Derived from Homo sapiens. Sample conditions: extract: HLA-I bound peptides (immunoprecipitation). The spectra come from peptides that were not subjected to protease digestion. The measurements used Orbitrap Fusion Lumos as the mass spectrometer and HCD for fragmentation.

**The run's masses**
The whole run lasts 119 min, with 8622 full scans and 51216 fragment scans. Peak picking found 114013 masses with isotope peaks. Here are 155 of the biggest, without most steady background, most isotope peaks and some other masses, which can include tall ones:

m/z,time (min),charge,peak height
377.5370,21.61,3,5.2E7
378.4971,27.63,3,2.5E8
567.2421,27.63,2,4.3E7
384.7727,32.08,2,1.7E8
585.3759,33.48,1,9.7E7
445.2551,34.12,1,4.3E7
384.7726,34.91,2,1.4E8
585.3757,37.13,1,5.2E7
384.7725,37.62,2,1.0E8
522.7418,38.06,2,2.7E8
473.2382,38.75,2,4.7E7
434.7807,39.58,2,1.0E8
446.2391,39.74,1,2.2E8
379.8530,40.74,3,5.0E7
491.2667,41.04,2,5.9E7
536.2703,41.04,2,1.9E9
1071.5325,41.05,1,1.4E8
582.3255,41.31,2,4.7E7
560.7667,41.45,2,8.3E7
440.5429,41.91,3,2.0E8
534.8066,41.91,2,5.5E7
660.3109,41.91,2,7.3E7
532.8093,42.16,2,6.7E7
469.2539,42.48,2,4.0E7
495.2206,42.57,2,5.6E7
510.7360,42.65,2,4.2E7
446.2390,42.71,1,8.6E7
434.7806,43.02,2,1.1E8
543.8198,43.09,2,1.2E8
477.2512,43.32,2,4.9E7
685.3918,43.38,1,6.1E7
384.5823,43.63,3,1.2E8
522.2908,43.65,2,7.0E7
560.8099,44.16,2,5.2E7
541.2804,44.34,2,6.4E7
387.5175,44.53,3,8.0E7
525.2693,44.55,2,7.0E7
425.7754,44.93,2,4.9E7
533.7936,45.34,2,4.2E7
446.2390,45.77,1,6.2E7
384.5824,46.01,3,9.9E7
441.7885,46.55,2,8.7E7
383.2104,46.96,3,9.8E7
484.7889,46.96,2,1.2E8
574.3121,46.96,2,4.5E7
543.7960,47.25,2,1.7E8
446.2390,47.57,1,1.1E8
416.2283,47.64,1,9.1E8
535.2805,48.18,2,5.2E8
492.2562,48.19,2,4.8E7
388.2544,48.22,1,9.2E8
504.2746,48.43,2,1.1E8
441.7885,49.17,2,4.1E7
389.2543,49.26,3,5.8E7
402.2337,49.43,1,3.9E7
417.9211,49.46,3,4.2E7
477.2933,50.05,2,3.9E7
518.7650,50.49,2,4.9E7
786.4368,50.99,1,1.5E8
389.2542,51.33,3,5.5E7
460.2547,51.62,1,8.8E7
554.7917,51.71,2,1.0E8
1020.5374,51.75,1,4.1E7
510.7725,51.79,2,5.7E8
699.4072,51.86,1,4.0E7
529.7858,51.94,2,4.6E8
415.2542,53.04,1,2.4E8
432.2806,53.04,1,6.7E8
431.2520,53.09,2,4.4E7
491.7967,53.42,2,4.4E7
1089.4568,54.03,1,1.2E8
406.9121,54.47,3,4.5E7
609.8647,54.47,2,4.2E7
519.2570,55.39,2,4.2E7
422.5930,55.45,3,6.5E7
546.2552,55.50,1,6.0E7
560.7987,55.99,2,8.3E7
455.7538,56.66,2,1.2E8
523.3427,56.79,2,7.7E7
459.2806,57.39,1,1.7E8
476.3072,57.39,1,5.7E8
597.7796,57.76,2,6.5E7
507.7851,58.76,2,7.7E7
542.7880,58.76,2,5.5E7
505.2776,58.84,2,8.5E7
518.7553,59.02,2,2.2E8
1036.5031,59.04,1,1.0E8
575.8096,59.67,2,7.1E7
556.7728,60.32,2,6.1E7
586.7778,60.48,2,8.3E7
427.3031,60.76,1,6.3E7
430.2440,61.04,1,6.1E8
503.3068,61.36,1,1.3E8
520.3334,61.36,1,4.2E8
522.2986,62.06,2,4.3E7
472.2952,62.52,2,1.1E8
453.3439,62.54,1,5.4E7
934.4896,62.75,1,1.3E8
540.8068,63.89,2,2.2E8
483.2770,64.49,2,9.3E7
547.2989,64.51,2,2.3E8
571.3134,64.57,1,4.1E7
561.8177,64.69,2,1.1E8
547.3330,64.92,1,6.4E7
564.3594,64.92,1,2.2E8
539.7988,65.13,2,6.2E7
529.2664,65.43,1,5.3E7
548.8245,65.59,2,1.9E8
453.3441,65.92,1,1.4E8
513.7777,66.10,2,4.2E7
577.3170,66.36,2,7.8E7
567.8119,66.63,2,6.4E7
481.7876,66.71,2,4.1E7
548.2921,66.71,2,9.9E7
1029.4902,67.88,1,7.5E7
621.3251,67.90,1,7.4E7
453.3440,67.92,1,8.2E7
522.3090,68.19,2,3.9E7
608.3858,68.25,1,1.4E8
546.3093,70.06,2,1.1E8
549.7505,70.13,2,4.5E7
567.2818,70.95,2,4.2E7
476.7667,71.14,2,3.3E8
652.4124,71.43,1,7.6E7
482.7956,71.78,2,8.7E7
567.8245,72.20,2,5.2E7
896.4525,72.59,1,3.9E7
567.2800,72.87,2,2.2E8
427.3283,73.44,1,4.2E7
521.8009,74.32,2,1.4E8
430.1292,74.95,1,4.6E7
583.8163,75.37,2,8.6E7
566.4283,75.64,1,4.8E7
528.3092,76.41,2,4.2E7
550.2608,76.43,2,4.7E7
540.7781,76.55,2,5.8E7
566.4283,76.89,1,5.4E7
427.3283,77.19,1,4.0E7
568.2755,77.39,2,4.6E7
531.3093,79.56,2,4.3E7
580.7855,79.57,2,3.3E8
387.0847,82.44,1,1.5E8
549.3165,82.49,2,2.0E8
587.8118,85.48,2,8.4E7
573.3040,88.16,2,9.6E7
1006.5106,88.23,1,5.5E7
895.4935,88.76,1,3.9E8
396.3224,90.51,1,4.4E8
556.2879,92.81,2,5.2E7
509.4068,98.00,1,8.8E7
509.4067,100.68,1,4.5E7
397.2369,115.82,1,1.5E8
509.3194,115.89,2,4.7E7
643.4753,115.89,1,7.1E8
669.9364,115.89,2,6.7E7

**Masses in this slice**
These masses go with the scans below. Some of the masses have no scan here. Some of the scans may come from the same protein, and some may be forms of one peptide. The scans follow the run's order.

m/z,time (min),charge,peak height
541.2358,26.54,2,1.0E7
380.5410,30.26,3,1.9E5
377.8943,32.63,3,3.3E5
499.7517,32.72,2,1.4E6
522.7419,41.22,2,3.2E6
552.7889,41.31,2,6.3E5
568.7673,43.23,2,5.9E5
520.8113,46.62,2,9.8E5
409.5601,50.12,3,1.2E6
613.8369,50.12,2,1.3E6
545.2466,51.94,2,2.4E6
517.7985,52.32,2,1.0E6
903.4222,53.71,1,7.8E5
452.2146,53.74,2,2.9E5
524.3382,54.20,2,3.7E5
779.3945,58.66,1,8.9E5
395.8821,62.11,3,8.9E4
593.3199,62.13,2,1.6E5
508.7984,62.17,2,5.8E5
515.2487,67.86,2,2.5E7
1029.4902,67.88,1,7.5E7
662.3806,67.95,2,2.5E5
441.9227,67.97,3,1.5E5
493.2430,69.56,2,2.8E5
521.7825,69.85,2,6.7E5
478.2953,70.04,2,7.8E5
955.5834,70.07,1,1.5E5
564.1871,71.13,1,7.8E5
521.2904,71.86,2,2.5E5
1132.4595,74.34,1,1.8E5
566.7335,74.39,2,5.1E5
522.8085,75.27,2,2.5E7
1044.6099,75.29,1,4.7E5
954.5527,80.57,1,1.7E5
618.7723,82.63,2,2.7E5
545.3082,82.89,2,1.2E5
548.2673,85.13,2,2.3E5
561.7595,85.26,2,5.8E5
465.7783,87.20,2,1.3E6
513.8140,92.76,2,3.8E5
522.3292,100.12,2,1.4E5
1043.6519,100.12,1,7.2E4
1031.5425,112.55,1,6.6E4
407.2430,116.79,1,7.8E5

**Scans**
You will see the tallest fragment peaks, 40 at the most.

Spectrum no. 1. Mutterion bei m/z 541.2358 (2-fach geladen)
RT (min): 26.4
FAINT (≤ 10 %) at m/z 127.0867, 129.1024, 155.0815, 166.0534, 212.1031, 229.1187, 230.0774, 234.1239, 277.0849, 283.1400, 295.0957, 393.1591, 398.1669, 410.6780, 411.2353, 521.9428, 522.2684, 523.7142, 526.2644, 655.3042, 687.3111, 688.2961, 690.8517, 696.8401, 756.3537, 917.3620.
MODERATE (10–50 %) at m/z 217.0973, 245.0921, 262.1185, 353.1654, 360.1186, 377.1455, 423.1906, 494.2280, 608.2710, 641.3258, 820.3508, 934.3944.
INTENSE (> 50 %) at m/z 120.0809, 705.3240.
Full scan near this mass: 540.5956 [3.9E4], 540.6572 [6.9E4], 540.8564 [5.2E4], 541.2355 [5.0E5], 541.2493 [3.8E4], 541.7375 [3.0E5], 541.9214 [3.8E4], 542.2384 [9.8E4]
Identified fragments: y6 = 705.3240 | F immonium = 120.0809 | b2 = 262.1185 | y7 = 820.3508 | b3 = 377.1455 | y6²⁺ = 353.1654 | y4 = 494.2280 | y3 = 423.1906 | b2-NH3 = 245.0921 | y5 = 608.2710 | b3-NH3 = 360.1186 | y6-CH4SO = 641.3258 | y8 = 934.3944 | internal PNAK = 411.2353 | internal ND = 230.0774 | internal PNA = 283.1400 | a2 = 234.1239 | y1 = 166.0534 | y2-H2O = 277.0849 | internal DPNA = 398.1669 | internal PN = 212.1031 | y2 = 295.0957 | y6-H2O = 687.3111 | y6-NH3 = 688.2961 | y7²⁺ = 410.6780 | y7-CH4SO = 756.3537 | y8-NH3 = 917.3620
Peptide: FNDPNAKEM[Oxidation]
Assignment confidence: 0.99
Next best: none

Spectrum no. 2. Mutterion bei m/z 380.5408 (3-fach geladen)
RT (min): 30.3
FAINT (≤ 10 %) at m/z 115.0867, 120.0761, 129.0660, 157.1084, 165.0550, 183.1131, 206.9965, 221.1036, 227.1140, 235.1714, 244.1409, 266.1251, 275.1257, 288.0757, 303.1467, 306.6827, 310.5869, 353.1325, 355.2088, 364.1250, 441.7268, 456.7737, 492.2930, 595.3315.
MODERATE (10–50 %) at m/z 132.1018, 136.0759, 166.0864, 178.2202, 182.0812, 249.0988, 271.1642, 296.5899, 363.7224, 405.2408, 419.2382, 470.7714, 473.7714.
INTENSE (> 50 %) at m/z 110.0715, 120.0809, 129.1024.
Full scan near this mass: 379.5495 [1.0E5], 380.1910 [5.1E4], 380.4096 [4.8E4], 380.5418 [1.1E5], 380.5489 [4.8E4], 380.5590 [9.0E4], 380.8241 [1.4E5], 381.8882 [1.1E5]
Identified fragments: F immonium = 120.0809 | H immonium = 110.0715 | b7²⁺ = 419.2382 | b4²⁺ = 271.1642 | y1 = 166.0864 | internal QH = 266.1251 | b6²⁺ = 355.2088 | b5²⁺ = 306.6827 | y2 = 303.1467 | b5-NH3 = 595.3315
Peptide: RLRDAPQHF
Assignment confidence: 0.95
Next best: none

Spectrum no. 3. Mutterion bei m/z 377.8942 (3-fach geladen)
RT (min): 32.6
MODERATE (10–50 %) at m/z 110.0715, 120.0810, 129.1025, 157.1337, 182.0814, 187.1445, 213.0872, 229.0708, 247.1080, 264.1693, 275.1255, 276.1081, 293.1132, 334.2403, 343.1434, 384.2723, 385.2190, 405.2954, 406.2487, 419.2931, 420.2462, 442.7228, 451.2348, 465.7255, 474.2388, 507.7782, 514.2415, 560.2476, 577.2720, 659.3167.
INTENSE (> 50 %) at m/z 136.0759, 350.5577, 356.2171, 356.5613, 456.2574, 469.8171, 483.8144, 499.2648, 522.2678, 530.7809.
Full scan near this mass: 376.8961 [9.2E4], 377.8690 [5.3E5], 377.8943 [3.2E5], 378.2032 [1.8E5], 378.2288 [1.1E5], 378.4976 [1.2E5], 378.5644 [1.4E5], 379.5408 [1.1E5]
Identified fragments: p-CH4SO³⁺ = 356.5613 | b8²⁺ = 483.8144 | b7²⁺ = 419.2931 | b5²⁺ = 334.2403
Peptide: RLKLRVAEM[Oxidation]
Assignment confidence: 0.90
Next best: none

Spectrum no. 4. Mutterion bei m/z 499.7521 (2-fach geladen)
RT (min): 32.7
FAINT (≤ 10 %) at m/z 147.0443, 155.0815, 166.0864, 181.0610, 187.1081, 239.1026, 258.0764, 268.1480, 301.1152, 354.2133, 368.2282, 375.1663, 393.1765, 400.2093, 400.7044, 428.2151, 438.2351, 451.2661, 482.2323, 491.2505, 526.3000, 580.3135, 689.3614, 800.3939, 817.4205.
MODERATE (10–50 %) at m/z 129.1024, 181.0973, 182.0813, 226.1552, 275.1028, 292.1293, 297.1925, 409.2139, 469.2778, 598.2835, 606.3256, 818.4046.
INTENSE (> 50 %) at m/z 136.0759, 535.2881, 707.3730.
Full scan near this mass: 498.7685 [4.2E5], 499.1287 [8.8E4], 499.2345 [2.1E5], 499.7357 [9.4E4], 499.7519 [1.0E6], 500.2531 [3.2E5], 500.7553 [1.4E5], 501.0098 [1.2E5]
Identified fragments: y5 = 535.2881 | Y immonium = 136.0759 | y7 = 707.3730 | b2 = 292.1293 | internal PK = 226.1552 | y6 = 606.3256 | b2-NH3 = 275.1028 | y8-NH3 = 818.4046 | b8²⁺ = 409.2139 | y1 = 182.0813 | internal APK = 297.1925 | b8-H2O²⁺ = 400.2093 | y4 = 438.2351 | y2 = 239.1026 | b3-H2O = 375.1663 | y5²⁺ = 268.1480 | b8-NH3 = 800.3939 | b3 = 393.1765 | internal APKA = 368.2282 | b8-NH3²⁺ = 400.7044 | internal PKAG = 354.2133 | b8 = 817.4205 | b6 = 689.3614
Peptide: YQTAPKAGY
Assignment confidence: 0.99
Next best: none

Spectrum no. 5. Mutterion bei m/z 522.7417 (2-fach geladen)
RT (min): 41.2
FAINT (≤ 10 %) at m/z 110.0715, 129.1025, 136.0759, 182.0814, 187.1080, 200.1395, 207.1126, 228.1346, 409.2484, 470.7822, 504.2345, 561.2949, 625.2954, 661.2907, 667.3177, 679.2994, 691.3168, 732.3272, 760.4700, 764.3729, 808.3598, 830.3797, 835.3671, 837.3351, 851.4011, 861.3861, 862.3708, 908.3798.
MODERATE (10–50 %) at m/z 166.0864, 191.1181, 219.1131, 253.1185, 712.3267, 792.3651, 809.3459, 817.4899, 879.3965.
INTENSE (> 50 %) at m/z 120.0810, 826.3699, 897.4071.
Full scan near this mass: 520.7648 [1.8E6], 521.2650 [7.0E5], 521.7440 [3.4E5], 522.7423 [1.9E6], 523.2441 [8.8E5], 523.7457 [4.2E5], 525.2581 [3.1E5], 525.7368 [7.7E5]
Identified fragments: y7 = 826.3699 | F immonium = 120.0810 | y8 = 897.4071 | a2 = 191.1181 | y1 = 166.0864 | b8 = 879.3965 | b2 = 219.1131 | y6 = 712.3267 | b7 = 792.3651 | y2 = 253.1185 | y7-NH3 = 809.3459 | a8 = 851.4011 | y7-H2O = 808.3598 | b8-H2O = 861.3861 | a7 = 764.3729 | b6 = 691.3168 | y5 = 625.2954 | b8-NH3 = 862.3708
Peptide: FANSRDTSF
Assignment confidence: 0.99
Next best: none

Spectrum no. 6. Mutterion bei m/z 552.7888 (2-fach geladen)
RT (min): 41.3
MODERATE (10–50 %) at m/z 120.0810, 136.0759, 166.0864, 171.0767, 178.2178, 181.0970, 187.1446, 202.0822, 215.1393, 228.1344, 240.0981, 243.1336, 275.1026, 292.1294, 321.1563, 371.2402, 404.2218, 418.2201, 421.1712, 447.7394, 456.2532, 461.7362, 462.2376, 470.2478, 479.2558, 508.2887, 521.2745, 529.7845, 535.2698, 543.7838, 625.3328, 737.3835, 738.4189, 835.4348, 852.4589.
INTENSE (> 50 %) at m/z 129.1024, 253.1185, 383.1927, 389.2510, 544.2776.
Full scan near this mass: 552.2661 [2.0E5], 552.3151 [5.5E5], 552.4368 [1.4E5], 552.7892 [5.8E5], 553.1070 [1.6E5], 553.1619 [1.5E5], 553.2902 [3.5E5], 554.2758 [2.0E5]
Identified fragments: p-NH3²⁺ = 544.2776 | y2 = 253.1185 | p-H2O²⁺ = 543.7838 | y1 = 166.0864 | F immonium = 120.0810 | b6 = 738.4189 | b8²⁺ = 470.2478 | b7 = 852.4589 | y4-H2O = 462.2376 | b8-NH3²⁺ = 461.7362 | internal LN = 228.1344 | y6 = 737.3835 | b7-NH3 = 835.4348 | b5 = 625.3328 | b7-NH3²⁺ = 418.2201 | internal NS = 202.0822 | internal EL-CO = 215.1393 | b2 = 240.0981 | internal EL = 243.1336
Peptide: [Gln->pyro-Glu]-QQKKELNSF
Assignment confidence: 0.99
Next best: none

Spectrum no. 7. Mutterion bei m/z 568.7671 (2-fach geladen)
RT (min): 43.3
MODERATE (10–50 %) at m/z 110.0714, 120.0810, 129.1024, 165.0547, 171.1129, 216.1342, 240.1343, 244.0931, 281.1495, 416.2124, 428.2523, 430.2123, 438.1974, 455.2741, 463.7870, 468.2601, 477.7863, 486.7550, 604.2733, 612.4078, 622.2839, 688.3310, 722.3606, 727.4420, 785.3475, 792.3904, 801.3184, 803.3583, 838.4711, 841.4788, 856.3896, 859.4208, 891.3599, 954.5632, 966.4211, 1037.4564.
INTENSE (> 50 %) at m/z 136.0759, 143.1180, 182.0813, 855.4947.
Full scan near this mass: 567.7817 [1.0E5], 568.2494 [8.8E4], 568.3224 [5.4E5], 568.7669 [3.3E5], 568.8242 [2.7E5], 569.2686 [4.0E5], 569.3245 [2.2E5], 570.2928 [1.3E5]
Identified fragments: Y immonium = 136.0759 | y1 = 182.0813 | a2 = 143.1180 | b2 = 171.1129 | y7 = 966.4211 | y6 = 803.3583 | y6-H2O = 785.3475 | y5 = 688.3310 | y8 = 1037.4564 | b7 = 792.3904 | internal SK = 216.1342
Peptide: VAYDSKQYY
Assignment confidence: 0.99
Next best: none

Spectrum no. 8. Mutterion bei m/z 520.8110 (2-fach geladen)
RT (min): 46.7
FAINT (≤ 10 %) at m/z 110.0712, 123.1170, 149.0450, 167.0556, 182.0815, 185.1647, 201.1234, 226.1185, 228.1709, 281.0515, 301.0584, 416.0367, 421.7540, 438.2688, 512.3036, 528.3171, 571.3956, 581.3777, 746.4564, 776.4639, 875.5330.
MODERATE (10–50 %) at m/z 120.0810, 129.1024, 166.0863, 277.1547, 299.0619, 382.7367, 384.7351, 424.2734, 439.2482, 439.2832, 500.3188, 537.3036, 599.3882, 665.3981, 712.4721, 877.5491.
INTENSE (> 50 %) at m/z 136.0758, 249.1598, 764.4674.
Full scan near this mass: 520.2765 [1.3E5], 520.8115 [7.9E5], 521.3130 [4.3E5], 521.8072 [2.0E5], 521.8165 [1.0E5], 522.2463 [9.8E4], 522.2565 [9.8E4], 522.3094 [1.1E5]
Identified fragments: a2 = 249.1598 | y7 = 764.4674 | Y immonium = 136.0758 | b2 = 277.1547 | y6 = 665.3981 | y1 = 166.0863 | y5 = 537.3036 | y8²⁺ = 439.2832 | y7²⁺ = 382.7367 | F immonium = 120.0810 | y8 = 877.5491 | b8 = 875.5330 | b7 = 776.4639 | y7-H2O = 746.4564 | b8²⁺ = 438.2688 | internal VK = 228.1709
Peptide: YLVKKGSVF
Assignment confidence: 0.99
Next best: none

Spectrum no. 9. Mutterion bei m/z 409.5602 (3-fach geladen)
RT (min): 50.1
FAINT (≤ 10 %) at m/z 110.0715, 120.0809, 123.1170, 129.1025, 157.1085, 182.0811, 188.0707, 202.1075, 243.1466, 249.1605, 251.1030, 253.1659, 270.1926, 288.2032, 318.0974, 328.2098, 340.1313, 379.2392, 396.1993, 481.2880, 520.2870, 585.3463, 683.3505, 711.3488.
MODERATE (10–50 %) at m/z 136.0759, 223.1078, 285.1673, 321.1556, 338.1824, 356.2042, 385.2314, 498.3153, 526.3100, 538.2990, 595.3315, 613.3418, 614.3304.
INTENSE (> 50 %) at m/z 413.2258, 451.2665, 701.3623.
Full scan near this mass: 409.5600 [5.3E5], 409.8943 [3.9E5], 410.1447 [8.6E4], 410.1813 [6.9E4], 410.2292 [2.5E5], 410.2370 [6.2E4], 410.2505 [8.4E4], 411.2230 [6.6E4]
Identified fragments: b4 = 413.2258 | y3 = 451.2665 | y5 = 701.3623 | y4 = 614.3304 | a5 = 498.3153 | Y immonium = 136.0759 | b5 = 526.3100 | internal SY-CO = 223.1078 | y2 = 338.1824 | b2 = 285.1673 | a4 = 385.2314 | b3 = 356.2042 | b6 = 613.3418 | y2-NH3 = 321.1556 | b6-H2O = 595.3315 | a6 = 585.3463 | internal SY = 251.1030 | y5-H2O = 683.3505 | a3 = 328.2098 | b4-NH3 = 396.1993 | internal SYIR = 520.2870 | internal IR = 270.1926 | y1 = 182.0811
Peptide: RQAGLSYIRY
Assignment confidence: 0.99
Next best: none

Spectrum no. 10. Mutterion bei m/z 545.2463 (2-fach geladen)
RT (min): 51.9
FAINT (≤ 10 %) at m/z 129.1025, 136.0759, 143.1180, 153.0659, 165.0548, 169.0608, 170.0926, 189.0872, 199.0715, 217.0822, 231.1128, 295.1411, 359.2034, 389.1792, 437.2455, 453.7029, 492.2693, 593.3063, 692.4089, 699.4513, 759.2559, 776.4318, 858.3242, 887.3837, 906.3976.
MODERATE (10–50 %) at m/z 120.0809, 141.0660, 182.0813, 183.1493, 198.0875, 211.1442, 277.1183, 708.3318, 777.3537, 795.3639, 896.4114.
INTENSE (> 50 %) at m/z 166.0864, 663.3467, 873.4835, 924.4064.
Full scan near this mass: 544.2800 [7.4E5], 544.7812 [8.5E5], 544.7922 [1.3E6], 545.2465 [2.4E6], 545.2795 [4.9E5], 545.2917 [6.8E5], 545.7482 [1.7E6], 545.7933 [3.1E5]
Identified fragments: b8 = 924.4064 | y1 = 166.0864 | b6 = 708.3318 | F immonium = 120.0809 | b7 = 795.3639 | a8 = 896.4114 | b7-H2O = 777.3537 | y2-H2O = 277.1183 | internal SE = 217.0822 | b8-H2O = 906.3976 | b5 = 593.3063 | internal SE-H2O = 199.0715 | internal SE-CO = 189.0872 | b8-H2O²⁺ = 453.7029 | y7 = 887.3837 | b3 = 359.2034 | b7-H2O²⁺ = 389.1792
Peptide: TTRSFDSEF
Assignment confidence: 0.99
Next best: none

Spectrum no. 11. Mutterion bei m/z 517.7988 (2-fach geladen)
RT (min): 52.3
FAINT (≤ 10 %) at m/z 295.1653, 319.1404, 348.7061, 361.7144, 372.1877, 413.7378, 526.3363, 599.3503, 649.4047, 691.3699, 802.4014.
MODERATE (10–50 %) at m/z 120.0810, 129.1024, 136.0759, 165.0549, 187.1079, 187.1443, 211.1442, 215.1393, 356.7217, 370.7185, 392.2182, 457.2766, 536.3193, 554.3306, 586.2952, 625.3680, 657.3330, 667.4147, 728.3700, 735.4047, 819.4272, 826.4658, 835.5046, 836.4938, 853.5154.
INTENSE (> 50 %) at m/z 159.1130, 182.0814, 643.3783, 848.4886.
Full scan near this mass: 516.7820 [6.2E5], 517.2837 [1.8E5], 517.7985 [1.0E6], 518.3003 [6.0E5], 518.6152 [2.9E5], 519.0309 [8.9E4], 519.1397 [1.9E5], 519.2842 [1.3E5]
Identified fragments: a2 = 159.1130 | b6 = 643.3783 | y1 = 182.0814 | y7 = 848.4886 | b2 = 187.1079 | Y immonium = 136.0759 | y6 = 735.4047 | b8 = 853.5154 | y3 = 392.2182 | b8-H2O = 835.5046 | b8-NH3 = 836.4938 | internal IKNT = 457.2766 | b7²⁺ = 370.7185 | internal PL = 211.1442 | b6-H2O = 625.3680 | b7-H2O²⁺ = 361.7144 | y2 = 295.1653
Peptide: SVIKNTPLY
Assignment confidence: 0.99
Next best: none

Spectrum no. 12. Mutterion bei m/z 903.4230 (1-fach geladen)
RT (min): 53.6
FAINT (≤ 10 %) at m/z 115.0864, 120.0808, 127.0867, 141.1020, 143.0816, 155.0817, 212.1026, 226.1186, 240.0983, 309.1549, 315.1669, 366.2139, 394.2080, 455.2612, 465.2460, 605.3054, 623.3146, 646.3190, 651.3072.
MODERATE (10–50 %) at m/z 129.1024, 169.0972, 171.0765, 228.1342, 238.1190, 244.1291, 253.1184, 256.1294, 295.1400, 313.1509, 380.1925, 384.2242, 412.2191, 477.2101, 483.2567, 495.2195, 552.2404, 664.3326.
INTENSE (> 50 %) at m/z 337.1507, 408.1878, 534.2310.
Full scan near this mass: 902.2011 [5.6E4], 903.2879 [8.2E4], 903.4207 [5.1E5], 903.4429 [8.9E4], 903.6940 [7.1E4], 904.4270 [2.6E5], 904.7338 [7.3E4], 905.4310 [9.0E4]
Identified fragments: b4 = 408.1878 | b3 = 337.1507 | b6-H2O = 534.2310 | internal PAS = 256.1294 | internal PASGVA = 483.2567 | internal PASGV = 412.2191 | internal PASG = 313.1509 | internal PAS-H2O = 238.1190 | internal PA = 169.0972 | internal GVA = 228.1342 | y7 = 664.3326 | b5 = 495.2195 | internal SGV = 244.1291 | b5-H2O = 477.2101 | b6 = 552.2404 | y2 = 253.1184 | a4 = 380.1925 | b2 = 240.0983 | internal ASGV = 315.1669 | b7 = 651.3072 | a3 = 309.1549 | internal PA-CO = 141.1020 | internal QP = 226.1186 | a7 = 623.3146 | a2 = 212.1026 | y7-H2O = 646.3190
Peptide: [Gln->pyro-Glu]-QQPASGVAY
Assignment confidence: 0.99
Next best: none

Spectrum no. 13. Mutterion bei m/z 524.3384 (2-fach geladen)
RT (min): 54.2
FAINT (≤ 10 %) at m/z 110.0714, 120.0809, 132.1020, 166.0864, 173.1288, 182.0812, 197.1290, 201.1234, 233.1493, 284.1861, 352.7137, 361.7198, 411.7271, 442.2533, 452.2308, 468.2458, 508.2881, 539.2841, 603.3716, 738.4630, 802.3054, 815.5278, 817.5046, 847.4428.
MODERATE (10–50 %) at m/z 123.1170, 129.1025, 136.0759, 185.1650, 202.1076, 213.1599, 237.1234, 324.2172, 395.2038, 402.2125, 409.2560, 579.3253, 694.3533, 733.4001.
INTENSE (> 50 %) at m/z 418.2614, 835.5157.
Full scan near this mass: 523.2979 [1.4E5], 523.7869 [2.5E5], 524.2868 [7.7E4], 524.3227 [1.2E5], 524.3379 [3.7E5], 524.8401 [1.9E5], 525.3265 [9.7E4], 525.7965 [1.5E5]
Identified fragments: y7 = 835.5157 | y7²⁺ = 418.2614 | a2 = 185.1650 | y7-H2O²⁺ = 409.2560 | b2 = 213.1599 | internal PIRVH = 603.3716 | y7-H2O = 817.5046 | y2 = 233.1493 | H immonium = 110.0714 | y1 = 132.1020 | y6 = 738.4630 | b7 = 815.5278
Peptide: VLPIRVHTI
Assignment confidence: 0.30
Next best: VIPVRIHTI [0.30]; LVPGGHKKVL [0.10]
Different peptides fit this precursor.

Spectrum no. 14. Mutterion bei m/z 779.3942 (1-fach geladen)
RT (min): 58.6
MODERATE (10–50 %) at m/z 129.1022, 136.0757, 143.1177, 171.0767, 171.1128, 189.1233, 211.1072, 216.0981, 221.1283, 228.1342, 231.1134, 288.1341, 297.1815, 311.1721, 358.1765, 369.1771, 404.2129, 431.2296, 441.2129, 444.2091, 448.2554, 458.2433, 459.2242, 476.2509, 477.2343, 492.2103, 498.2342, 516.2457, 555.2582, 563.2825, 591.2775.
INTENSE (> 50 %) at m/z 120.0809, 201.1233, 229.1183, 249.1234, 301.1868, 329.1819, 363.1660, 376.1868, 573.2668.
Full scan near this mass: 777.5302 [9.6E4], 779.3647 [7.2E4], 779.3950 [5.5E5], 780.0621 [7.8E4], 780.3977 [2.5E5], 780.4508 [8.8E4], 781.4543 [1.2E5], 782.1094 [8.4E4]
Identified fragments: F immonium = 120.0809 | b2 = 229.1183 | b6-H2O = 573.2668 | internal FTGG = 363.1660 | a2 = 201.1233 | internal TGGI = 329.1819 | b3 = 376.1868 | b6 = 591.2775 | internal TGG = 216.0981 | b4-H2O = 459.2242 | a6 = 563.2825 | y5 = 404.2129 | b5-H2O = 516.2457 | y3-H2O = 228.1342 | b4 = 477.2343 | y2-H2O = 171.1128 | y2 = 189.1233
Peptide: EVFTGGIG
Assignment confidence: 0.90
Next best: none

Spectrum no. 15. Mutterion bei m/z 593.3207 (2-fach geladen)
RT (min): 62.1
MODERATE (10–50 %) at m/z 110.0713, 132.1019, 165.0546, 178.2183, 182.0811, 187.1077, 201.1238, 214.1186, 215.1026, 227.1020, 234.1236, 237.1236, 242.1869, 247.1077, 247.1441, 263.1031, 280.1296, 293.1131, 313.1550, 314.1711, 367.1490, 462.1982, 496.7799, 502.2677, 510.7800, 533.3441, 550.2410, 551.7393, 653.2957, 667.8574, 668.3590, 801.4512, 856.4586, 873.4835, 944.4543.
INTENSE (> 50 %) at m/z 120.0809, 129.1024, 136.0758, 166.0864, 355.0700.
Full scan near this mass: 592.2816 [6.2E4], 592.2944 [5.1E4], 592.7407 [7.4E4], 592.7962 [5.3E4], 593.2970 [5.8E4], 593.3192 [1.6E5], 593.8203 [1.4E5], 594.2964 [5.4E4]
Identified fragments: F immonium = 120.0809 | Y immonium = 136.0758 | y1 = 166.0864 | b7 = 873.4835 | y2 = 313.1550 | y7 = 944.4543 | b8²⁺ = 510.7800 | y5 = 653.2957 | b7-NH3 = 856.4586 | b4 = 533.3441 | b2 = 242.1869 | b8-NH3²⁺ = 502.2677
Peptide: KIKYPENFF
Assignment confidence: 0.99
Next best: none

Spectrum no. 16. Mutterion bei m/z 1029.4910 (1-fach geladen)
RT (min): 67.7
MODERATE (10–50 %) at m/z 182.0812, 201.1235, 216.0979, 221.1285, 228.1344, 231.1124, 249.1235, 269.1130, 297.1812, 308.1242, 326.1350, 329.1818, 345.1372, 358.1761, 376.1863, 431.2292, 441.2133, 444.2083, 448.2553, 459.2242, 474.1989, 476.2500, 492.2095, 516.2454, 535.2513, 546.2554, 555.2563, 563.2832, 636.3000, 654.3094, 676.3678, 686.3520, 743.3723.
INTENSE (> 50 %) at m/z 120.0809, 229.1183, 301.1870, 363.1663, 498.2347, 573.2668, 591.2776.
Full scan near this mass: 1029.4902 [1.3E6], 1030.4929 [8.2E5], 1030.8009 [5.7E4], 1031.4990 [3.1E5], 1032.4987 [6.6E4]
Against scan 14, this peptide measures about 250.10 Da heavier. The peaks in common include scan 14's b2, b3 and b6. Moved by the same mass: that scan's y5 to 654.3094 (y7 here).
Identified fragments: b6-H2O = 573.2668 | b2 = 229.1183 | F immonium = 120.0809 | internal FTGG = 363.1663 | b6 = 591.2776 | internal TGG = 216.0979 | internal FT = 249.1235 | a2 = 201.1235 | y1 = 182.0812 | b5-H2O = 516.2454 | internal TGGI = 329.1818 | a6 = 563.2832 | y3-H2O = 308.1242 | y3 = 326.1350 | y6-H2O = 535.2513 | b3 = 376.1863 | y2 = 269.1130 | internal FT-CO = 221.1285 | internal FT-H2O = 231.1124 | y7-H2O = 636.3000 | b7-H2O = 686.3520 | internal GGI = 228.1344 | b8-H2O = 743.3723 | y7 = 654.3094
Peptide: EVFTGGIGSY
Assignment confidence: 0.99
Next best: none

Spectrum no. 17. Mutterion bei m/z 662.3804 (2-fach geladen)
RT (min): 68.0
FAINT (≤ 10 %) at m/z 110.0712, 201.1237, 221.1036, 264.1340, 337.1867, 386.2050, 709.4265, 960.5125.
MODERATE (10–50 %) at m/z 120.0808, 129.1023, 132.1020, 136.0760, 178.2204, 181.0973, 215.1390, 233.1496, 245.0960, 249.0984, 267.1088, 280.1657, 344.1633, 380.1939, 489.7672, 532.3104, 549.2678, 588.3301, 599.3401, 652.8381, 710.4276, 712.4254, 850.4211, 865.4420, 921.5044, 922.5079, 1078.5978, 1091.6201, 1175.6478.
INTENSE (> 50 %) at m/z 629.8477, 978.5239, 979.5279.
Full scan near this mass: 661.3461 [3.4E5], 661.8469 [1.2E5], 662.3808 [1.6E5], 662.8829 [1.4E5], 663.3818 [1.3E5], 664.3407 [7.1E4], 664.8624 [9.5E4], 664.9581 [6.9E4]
Identified fragments: b8 = 978.5239 | y2 = 233.1496 | b2 = 267.1088 | b3 = 380.1939 | b2-H2O = 249.0984 | b9 = 1091.6201 | y2-H2O = 215.1390 | b8²⁺ = 489.7672 | y1 = 132.1020 | b7 = 865.4420 | H immonium = 110.0712 | b8-H2O = 960.5125
Peptide: EHLLEKDIITL
Assignment confidence: 0.99
Next best: none

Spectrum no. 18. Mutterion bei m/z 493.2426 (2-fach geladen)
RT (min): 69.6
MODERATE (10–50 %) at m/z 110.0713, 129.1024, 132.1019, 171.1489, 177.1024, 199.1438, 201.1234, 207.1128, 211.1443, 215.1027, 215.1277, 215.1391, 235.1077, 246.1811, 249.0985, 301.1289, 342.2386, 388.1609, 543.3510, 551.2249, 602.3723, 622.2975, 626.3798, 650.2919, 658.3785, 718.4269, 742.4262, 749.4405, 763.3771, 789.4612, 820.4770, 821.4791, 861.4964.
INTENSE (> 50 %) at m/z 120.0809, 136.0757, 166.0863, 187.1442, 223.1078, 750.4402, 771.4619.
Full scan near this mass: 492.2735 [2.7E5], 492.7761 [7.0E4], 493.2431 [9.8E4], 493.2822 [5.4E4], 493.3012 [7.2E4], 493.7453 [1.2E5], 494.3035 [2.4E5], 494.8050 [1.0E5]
Identified fragments: y1 = 166.0863 | y2 = 223.1078 | F immonium = 120.0809 | Y immonium = 136.0757 | b5 = 650.2919 | b2 = 301.1289 | b3 = 388.1609 | a5 = 622.2975 | H immonium = 110.0713 | b4 = 551.2249 | b6 = 763.3771
Peptide: YHSYVIGF
Assignment confidence: 0.99
Next best: none

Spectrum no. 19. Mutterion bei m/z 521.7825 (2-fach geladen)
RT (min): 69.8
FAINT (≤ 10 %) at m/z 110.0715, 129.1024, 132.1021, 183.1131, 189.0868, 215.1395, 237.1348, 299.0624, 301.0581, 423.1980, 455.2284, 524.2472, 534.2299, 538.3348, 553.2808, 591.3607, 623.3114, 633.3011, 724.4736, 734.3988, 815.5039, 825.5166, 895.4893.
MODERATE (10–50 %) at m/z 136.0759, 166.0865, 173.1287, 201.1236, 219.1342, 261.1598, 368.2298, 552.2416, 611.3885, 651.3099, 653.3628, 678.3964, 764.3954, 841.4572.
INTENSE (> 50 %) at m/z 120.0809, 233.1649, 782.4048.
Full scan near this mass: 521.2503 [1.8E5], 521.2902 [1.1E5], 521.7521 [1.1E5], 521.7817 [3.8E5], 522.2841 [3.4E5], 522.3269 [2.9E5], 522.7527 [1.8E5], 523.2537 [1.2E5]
Identified fragments: a2 = 233.1649 | y7 = 782.4048 | F immonium = 120.0809 | y3 = 368.2298 | y7-H2O = 764.3954 | b2 = 261.1598 | y6 = 653.3628 | internal VH = 237.1348 | y8 = 895.4893 | y1 = 132.1021 | H immonium = 110.0715 | internal DAVH = 423.1980 | y5 = 538.3348
Peptide: FIEDAVHVL
Assignment confidence: 0.99
Next best: none

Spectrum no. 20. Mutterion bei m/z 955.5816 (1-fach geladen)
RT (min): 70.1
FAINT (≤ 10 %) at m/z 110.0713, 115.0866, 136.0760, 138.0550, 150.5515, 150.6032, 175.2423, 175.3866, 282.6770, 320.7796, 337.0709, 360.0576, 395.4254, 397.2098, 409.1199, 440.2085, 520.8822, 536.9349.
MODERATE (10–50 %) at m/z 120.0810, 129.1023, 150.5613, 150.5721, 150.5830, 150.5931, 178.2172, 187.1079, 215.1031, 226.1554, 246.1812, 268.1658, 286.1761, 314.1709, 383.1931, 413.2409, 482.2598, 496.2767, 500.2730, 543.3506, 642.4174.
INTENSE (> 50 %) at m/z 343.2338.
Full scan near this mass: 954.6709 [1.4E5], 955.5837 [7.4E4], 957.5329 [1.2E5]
Identified fragments: y3 = 343.2338 | internal PK = 226.1554 | b3 = 314.1709 | b5-H2O = 482.2598 | b2 = 215.1031 | b4 = 413.2409 | b5 = 500.2730 | a3 = 286.1761 | a2 = 187.1079 | y2 = 246.1812 | y6 = 642.4174 | y5 = 543.3506
Peptide: DVVVSLPKV
Assignment confidence: 0.99
Next best: none

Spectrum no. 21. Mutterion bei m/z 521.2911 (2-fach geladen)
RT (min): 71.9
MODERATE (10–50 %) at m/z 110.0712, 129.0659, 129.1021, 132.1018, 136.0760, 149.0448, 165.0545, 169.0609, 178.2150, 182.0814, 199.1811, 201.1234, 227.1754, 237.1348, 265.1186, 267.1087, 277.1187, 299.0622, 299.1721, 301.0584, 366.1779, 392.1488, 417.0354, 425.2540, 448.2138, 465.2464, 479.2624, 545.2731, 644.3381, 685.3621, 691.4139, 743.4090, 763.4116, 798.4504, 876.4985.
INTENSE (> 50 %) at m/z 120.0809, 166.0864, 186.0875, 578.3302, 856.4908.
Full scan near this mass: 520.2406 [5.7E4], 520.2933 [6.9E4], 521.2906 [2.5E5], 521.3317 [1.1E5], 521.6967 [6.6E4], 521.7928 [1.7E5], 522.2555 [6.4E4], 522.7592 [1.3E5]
Identified fragments: b2 = 186.0875 | y1 = 166.0864 | F immonium = 120.0809 | y7 = 856.4908 | b2-NH3 = 169.0609 | y4 = 545.2731 | y6 = 743.4090 | y5 = 644.3381 | b3 = 299.1721 | b7 = 763.4116 | internal VVHE = 465.2464 | internal HE = 267.1087 | internal VH = 237.1348 | b8 = 876.4985 | internal VHE = 366.1779 | internal VHEL = 479.2624 | H immonium = 110.0712
Peptide: GQLVVHELF
Assignment confidence: 0.99
Next best: none

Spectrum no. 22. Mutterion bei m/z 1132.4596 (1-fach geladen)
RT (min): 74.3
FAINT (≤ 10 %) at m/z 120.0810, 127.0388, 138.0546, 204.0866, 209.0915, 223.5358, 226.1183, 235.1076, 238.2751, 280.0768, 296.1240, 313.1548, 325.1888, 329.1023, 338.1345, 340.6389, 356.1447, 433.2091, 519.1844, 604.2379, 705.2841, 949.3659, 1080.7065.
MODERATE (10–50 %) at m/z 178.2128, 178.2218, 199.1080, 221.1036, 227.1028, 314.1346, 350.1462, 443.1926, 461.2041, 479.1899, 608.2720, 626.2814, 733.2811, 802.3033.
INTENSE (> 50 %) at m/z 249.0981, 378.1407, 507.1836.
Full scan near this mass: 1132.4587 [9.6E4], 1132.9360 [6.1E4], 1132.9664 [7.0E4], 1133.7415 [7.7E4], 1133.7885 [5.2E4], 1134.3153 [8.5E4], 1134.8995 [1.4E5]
Identified fragments: b4 = 507.1836 | b3 = 378.1407 | b2 = 249.0981 | y5 = 626.2814 | internal PES = 314.1346 | internal EP = 227.1028 | a4 = 479.1899 | b6 = 733.2811 | b7-H2O = 802.3033 | y5-H2O = 608.2720 | internal PESF = 461.2041 | a2 = 221.1036 | internal EP-CO = 199.1080 | a3 = 350.1462 | y2 = 313.1548 | F immonium = 120.0810 | internal SF = 235.1076 | a6 = 705.2841 | internal PES-H2O = 296.1240 | b8-H2O = 949.3659 | b5 = 604.2379 | internal EEP = 356.1447 | internal EEP-H2O = 338.1345 | internal EP-H2O = 209.0915
Peptide: [Gln->pyro-Glu]-QHEEPESFF
Assignment confidence: 0.99
Next best: none

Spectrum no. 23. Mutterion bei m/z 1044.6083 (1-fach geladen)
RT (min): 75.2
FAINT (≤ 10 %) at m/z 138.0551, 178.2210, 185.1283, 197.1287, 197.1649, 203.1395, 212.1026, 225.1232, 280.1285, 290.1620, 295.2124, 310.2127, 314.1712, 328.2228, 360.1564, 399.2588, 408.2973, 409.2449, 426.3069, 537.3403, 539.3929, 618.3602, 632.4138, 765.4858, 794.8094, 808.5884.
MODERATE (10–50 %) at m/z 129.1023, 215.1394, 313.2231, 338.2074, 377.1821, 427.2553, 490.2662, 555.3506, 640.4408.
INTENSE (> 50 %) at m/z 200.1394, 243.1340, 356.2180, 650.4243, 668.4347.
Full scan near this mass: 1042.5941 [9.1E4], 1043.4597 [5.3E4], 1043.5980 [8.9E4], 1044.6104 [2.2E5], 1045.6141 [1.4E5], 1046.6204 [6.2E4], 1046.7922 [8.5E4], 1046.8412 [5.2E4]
Identified fragments: b6 = 668.4347 | b2 = 243.1340 | b3 = 356.2180 | b6-H2O = 650.4243 | internal AK = 200.1394 | b4 = 427.2553 | b5 = 555.3506 | y3 = 377.1821 | internal IAK = 313.2231 | a2 = 215.1394 | a6 = 640.4408 | y4 = 490.2662 | b4-H2O = 409.2449 | internal PN = 212.1026 | b5-H2O = 537.3403 | a4 = 399.2588 | internal LIAK = 426.3069 | y2 = 280.1285 | y5 = 618.3602 | internal IA = 185.1283 | b7 = 765.4858 | a3 = 328.2228
Peptide: ELIAKIPNF
Assignment confidence: 0.99
Next best: none

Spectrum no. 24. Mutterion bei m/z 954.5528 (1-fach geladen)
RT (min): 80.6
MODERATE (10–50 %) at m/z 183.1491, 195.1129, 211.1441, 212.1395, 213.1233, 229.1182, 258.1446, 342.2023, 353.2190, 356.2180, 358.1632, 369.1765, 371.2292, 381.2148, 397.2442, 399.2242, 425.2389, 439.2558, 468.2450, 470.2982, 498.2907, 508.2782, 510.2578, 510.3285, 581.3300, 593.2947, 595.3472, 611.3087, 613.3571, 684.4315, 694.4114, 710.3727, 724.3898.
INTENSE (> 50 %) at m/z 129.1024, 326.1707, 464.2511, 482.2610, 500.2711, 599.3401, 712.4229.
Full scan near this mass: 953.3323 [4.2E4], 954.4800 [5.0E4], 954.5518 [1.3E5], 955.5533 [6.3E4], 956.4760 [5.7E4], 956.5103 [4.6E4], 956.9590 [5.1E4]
Identified fragments: y4-H2O = 439.2558 | b3 = 342.2023 | a5 = 470.2982 | a4 = 371.2292 | b6 = 595.3472 | y6 = 613.3571 | b4-H2O = 381.2148 | b4 = 399.2242 | b2 = 229.1182 | b5 = 498.2907 | b7 = 724.3898
Peptide: VELGVPEVL
Assignment confidence: 0.65
Next best: IIDGVPVEI [0.25]
Different peptides fit this precursor.

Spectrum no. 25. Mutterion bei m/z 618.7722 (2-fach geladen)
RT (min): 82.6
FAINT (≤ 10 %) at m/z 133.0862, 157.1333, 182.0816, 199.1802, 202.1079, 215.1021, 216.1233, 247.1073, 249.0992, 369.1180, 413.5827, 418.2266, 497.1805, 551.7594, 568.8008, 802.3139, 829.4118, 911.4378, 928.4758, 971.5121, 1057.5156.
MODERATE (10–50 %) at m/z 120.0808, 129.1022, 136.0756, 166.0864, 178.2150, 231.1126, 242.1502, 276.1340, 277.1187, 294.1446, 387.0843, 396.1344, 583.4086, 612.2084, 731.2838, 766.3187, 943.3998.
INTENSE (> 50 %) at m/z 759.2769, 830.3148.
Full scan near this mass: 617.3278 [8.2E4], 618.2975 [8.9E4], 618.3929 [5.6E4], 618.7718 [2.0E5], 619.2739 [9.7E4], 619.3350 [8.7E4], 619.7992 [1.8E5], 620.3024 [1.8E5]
Identified fragments: b7 = 830.3148 | b6 = 759.2769 | b5 = 612.2084 | y2-H2O = 276.1340 | y2-NH3 = 277.1187 | F immonium = 120.0808 | y1 = 166.0864 | a6 = 731.2838 | b3 = 396.1344 | b7-CH4SO = 766.3187 | internal IQ = 242.1502 | b8 = 943.3998 | y2 = 294.1446 | a7 = 802.3139 | b4 = 497.1805 | b2 = 249.0992
Peptide: [Gln->pyro-Glu]-QHM[Oxidation]TDFAIQF
Assignment confidence: 0.99
Next best: none

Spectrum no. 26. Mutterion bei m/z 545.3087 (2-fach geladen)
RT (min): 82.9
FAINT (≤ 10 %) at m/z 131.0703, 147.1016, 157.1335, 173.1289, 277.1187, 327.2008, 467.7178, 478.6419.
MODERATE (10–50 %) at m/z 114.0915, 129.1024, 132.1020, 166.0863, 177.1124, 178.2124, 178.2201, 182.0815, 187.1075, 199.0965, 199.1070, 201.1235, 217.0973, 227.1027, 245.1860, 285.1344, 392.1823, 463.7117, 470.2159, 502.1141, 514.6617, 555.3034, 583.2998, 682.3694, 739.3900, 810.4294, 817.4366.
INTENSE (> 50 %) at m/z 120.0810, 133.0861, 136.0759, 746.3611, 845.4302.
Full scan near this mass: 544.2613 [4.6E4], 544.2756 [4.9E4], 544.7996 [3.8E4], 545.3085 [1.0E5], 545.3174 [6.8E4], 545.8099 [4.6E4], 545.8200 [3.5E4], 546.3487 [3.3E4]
Identified fragments: b6 = 746.3611 | b7 = 845.4302 | Y immonium = 136.0759 | F immonium = 120.0810 | b5 = 583.2998 | y2 = 245.1860 | y1 = 132.1020 | b4 = 470.2159 | b2 = 285.1344 | a7 = 817.4366 | a5 = 555.3034 | y1-H2O = 114.0915
Peptide: FHNAIYVLL
Assignment confidence: 0.99
Next best: none

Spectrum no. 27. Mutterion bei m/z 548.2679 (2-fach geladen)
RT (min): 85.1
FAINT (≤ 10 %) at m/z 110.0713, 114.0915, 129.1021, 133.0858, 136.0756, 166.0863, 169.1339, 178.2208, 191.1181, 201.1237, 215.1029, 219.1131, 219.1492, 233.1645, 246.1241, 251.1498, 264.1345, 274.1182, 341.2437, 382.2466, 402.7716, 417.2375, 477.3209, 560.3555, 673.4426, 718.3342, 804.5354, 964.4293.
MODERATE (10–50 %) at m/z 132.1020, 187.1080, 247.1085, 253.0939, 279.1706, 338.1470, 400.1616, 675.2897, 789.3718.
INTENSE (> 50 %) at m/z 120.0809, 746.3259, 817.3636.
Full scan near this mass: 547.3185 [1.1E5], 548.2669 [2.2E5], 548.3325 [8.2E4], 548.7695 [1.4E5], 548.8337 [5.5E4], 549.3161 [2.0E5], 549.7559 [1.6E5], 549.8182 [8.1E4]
Identified fragments: F immonium = 120.0809 | b6 = 746.3259 | b7 = 817.3636 | y2 = 279.1706 | b5 = 675.2897 | b3 = 400.1616 | y1 = 132.1020 | b2 = 253.0939 | b5²⁺ = 338.1470 | a7 = 789.3718 | b8 = 964.4293 | a6 = 718.3342 | H immonium = 110.0713 | internal AF-CO = 191.1181 | y1-H2O = 114.0915 | b4²⁺ = 274.1182 | internal AF = 219.1131
Peptide: DHFFQAAFL
Assignment confidence: 0.99
Next best: none

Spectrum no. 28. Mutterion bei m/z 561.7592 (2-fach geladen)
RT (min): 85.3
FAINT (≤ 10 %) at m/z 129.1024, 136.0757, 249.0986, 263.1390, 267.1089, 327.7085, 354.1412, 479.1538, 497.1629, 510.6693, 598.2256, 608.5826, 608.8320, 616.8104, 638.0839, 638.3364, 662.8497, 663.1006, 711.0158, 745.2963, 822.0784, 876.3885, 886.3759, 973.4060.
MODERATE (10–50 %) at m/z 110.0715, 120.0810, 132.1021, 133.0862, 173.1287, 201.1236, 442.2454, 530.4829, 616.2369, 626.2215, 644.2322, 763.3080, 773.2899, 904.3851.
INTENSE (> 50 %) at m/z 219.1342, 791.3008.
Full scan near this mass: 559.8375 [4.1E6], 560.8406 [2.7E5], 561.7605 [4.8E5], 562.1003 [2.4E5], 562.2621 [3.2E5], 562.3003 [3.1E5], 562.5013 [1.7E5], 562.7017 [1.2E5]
Identified fragments: b6 = 791.3008 | y2 = 219.1342 | b5 = 644.2322 | y1 = 132.1021 | b7 = 904.3851 | F immonium = 120.0810 | y2-H2O = 201.1236 | a6 = 763.3080 | b5-H2O = 626.2215 | b6-H2O = 773.2899 | H immonium = 110.0715 | a5 = 616.2369 | b4-H2O = 479.1538 | b2 = 267.1089 | b4 = 497.1629 | a7 = 876.3885 | b8-H2O = 973.4060 | a3 = 354.1412 | b7-H2O = 886.3759 | b2-H2O = 249.0986
Peptide: EHDDFFISL
Assignment confidence: 0.99
Next best: none

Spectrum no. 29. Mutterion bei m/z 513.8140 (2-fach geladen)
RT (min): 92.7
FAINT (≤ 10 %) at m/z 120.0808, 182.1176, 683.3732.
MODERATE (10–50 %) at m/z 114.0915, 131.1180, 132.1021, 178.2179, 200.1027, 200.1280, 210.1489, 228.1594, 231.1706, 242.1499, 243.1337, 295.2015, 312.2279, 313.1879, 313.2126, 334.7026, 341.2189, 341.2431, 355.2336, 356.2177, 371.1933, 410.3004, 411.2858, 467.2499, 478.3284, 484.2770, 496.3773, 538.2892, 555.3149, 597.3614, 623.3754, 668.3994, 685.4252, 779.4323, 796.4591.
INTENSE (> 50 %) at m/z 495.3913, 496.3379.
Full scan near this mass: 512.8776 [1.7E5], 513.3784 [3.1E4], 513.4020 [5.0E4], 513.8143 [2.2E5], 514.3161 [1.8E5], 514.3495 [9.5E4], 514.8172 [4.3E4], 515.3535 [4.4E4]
Identified fragments: y1 = 132.1021 | b6 = 668.3994 | b5 = 597.3614 | y2 = 231.1706 | b4 = 484.2770 | y1-H2O = 114.0915 | b2 = 242.1499 | b7 = 796.4591 | b4-NH3 = 467.2499 | b7-NH3 = 779.4323 | internal LAQ = 313.1879 | b3 = 355.2336 | internal LEL = 356.2177 | internal QLE = 371.1933 | y3-H2O = 341.2189
Peptide: LQLELAQVL
Assignment confidence: 0.99
Next best: none

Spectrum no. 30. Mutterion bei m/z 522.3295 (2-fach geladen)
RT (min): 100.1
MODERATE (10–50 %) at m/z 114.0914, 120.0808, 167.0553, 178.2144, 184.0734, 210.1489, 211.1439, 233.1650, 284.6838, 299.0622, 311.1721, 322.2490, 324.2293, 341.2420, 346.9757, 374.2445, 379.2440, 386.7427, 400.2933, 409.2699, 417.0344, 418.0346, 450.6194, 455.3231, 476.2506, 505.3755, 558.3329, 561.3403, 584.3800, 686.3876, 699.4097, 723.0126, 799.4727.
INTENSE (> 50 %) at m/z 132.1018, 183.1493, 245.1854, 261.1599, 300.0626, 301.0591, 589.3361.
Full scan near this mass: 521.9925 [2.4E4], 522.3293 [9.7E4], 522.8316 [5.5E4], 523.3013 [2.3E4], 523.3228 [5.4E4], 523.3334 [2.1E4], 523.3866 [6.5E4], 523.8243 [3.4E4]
Identified fragments: y2 = 245.1854 | b2 = 261.1599 | b5 = 589.3361 | y1 = 132.1018 | a2 = 233.1650 | b6 = 686.3876 | internal PIL = 324.2293 | y4 = 455.3231 | b7 = 799.4727 | b3 = 374.2445 | a5 = 561.3403 | internal FLSQ = 476.2506 | F immonium = 120.0808 | y1-H2O = 114.0914
Peptide: IFLSQPILL
Assignment confidence: 0.99
Next best: none

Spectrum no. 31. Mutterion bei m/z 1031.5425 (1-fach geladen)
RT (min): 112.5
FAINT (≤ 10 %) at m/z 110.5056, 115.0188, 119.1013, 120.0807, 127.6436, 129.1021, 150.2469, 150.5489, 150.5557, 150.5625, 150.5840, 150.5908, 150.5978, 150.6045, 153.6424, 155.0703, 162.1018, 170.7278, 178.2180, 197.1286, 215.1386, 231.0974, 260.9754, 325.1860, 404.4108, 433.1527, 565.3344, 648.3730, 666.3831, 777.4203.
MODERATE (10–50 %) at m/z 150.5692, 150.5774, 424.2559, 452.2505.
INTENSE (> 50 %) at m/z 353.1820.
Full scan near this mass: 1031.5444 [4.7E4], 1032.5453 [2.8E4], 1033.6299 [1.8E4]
Identified fragments: b3 = 353.1820 | b4 = 452.2505 | a4 = 424.2559 | b6-H2O = 648.3730 | internal TE = 231.0974 | b6 = 666.3831 | b5 = 565.3344 | F immonium = 120.0807 | b7-H2O = 777.4203 | a2 = 197.1286 | internal LT = 215.1386 | a3 = 325.1860
Peptide: [Gln->pyro-Glu]-QLQVLTEAF
Assignment confidence: 0.99
Next best: none

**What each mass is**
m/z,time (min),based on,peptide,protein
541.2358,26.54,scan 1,FNDPNAKEM[Oxidation],ZFR
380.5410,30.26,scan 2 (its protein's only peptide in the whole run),RLRDAPQHF,PIGO (rests on one peptide)
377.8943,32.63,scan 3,RLKLRVAEM[Oxidation],PLEC
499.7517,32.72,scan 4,YQTAPKAGY,ZFR
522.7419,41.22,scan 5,FANSRDTSF,FASN
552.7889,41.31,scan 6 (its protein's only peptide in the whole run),[Gln->pyro-Glu]-QQKKELNSF,TAOK1 (rests on one peptide)
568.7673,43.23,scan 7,VAYDSKQYY,ZFR
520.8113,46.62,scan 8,YLVKKGSVF,PLEK
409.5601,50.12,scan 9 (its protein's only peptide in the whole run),RQAGLSYIRY,ATP5F1E (or a close relative) (rests on one peptide)
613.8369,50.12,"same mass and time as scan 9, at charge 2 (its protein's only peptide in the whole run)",RQAGLSYIRY,ATP5F1E (or a close relative) (rests on one peptide)
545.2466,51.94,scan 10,TTRSFDSEF,DYNC1H1
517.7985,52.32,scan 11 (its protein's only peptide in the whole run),SVIKNTPLY,ANXA9 (rests on one peptide)
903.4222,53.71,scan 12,[Gln->pyro-Glu]-QQPASGVAY,ZFR
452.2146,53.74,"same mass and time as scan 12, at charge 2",[Gln->pyro-Glu]-QQPASGVAY,ZFR
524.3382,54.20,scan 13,VLPIRVHTI (only a guess),-
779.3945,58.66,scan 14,EVFTGGIG,TENT4B
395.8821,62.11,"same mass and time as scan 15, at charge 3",KIKYPENFF,PPP1CA (or a close relative)
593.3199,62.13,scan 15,KIKYPENFF,PPP1CA (or a close relative)
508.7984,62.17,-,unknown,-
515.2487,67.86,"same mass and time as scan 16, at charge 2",EVFTGGIGSY,TENT4B
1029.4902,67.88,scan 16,EVFTGGIGSY,TENT4B
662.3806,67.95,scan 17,EHLLEKDIITL,CASP2
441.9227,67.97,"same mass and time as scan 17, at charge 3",EHLLEKDIITL,CASP2
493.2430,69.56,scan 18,YHSYVIGF,ACSL3
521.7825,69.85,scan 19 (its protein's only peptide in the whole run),FIEDAVHVL,ANKIB1 (rests on one peptide)
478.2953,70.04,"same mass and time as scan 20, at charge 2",DVVVSLPKV,AHNAK
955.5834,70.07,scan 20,DVVVSLPKV,AHNAK
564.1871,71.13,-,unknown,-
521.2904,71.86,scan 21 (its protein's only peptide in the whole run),GQLVVHELF,NUDT22 (rests on one peptide)
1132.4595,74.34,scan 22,[Gln->pyro-Glu]-QHEEPESFF,SET (or a close relative)
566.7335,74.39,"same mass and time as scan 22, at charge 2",[Gln->pyro-Glu]-QHEEPESFF,SET (or a close relative)
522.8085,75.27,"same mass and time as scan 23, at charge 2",ELIAKIPNF,SET (or a close relative)
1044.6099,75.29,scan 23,ELIAKIPNF,SET (or a close relative)
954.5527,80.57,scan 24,VELGVPEVL (uncertain),-
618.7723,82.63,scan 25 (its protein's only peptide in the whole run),[Gln->pyro-Glu]-QHM[Oxidation]TDFAIQF,AP2B1 (rests on one peptide)
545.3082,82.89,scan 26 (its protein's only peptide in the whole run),FHNAIYVLL,TOR4A (rests on one peptide)
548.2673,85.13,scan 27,DHFFQAAFL,PLEK
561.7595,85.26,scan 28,EHDDFFISL,THOC2
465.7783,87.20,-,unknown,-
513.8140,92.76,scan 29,LQLELAQVL,FASN
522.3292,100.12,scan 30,IFLSQPILL,PPP1CA (or a close relative)
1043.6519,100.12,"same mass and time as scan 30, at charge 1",IFLSQPILL,PPP1CA (or a close relative)
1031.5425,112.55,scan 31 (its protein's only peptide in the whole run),[Gln->pyro-Glu]-QLQVLTEAF,PEF1 (rests on one peptide)
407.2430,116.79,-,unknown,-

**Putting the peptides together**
- Scans 1, 4, 7 and 12: 4 peptides of Zinc finger RNA-binding protein (ZFR, Q96KR1). These scans cover residues 47-55, 153-161, 186-194 and 591-599 of its 1074 residues.
- Scans 5 and 29: 2 peptides of Fatty acid synthase (FASN, P49327). These scans cover residues 1194-1202 and 1720-1728 of its 2511 residues.
- Scans 8 and 27: 2 peptides of Pleckstrin (PLEK, P08567). These scans cover residues 10-18 and 78-86 of its 350 residues.
- Scans 14 and 16: 2 peptides of Terminal nucleotidyltransferase 4B (TENT4B, Q8NDF8). These scans cover residues 275-284 of its 572 residues.
- Scans 15 and 30: 2 peptides of Serine/threonine-protein phosphatase PP1-alpha catalytic subunit (PPP1CA, P62136). These scans cover residues 45-53 and 111-119 of its 330 residues. Each could also come from a close relative.
- Scans 22 and 23: 2 peptides of Protein SET (SET, Q01105). These scans cover residues 86-94 and 195-203 of its 290 residues. Each could also come from a close relative.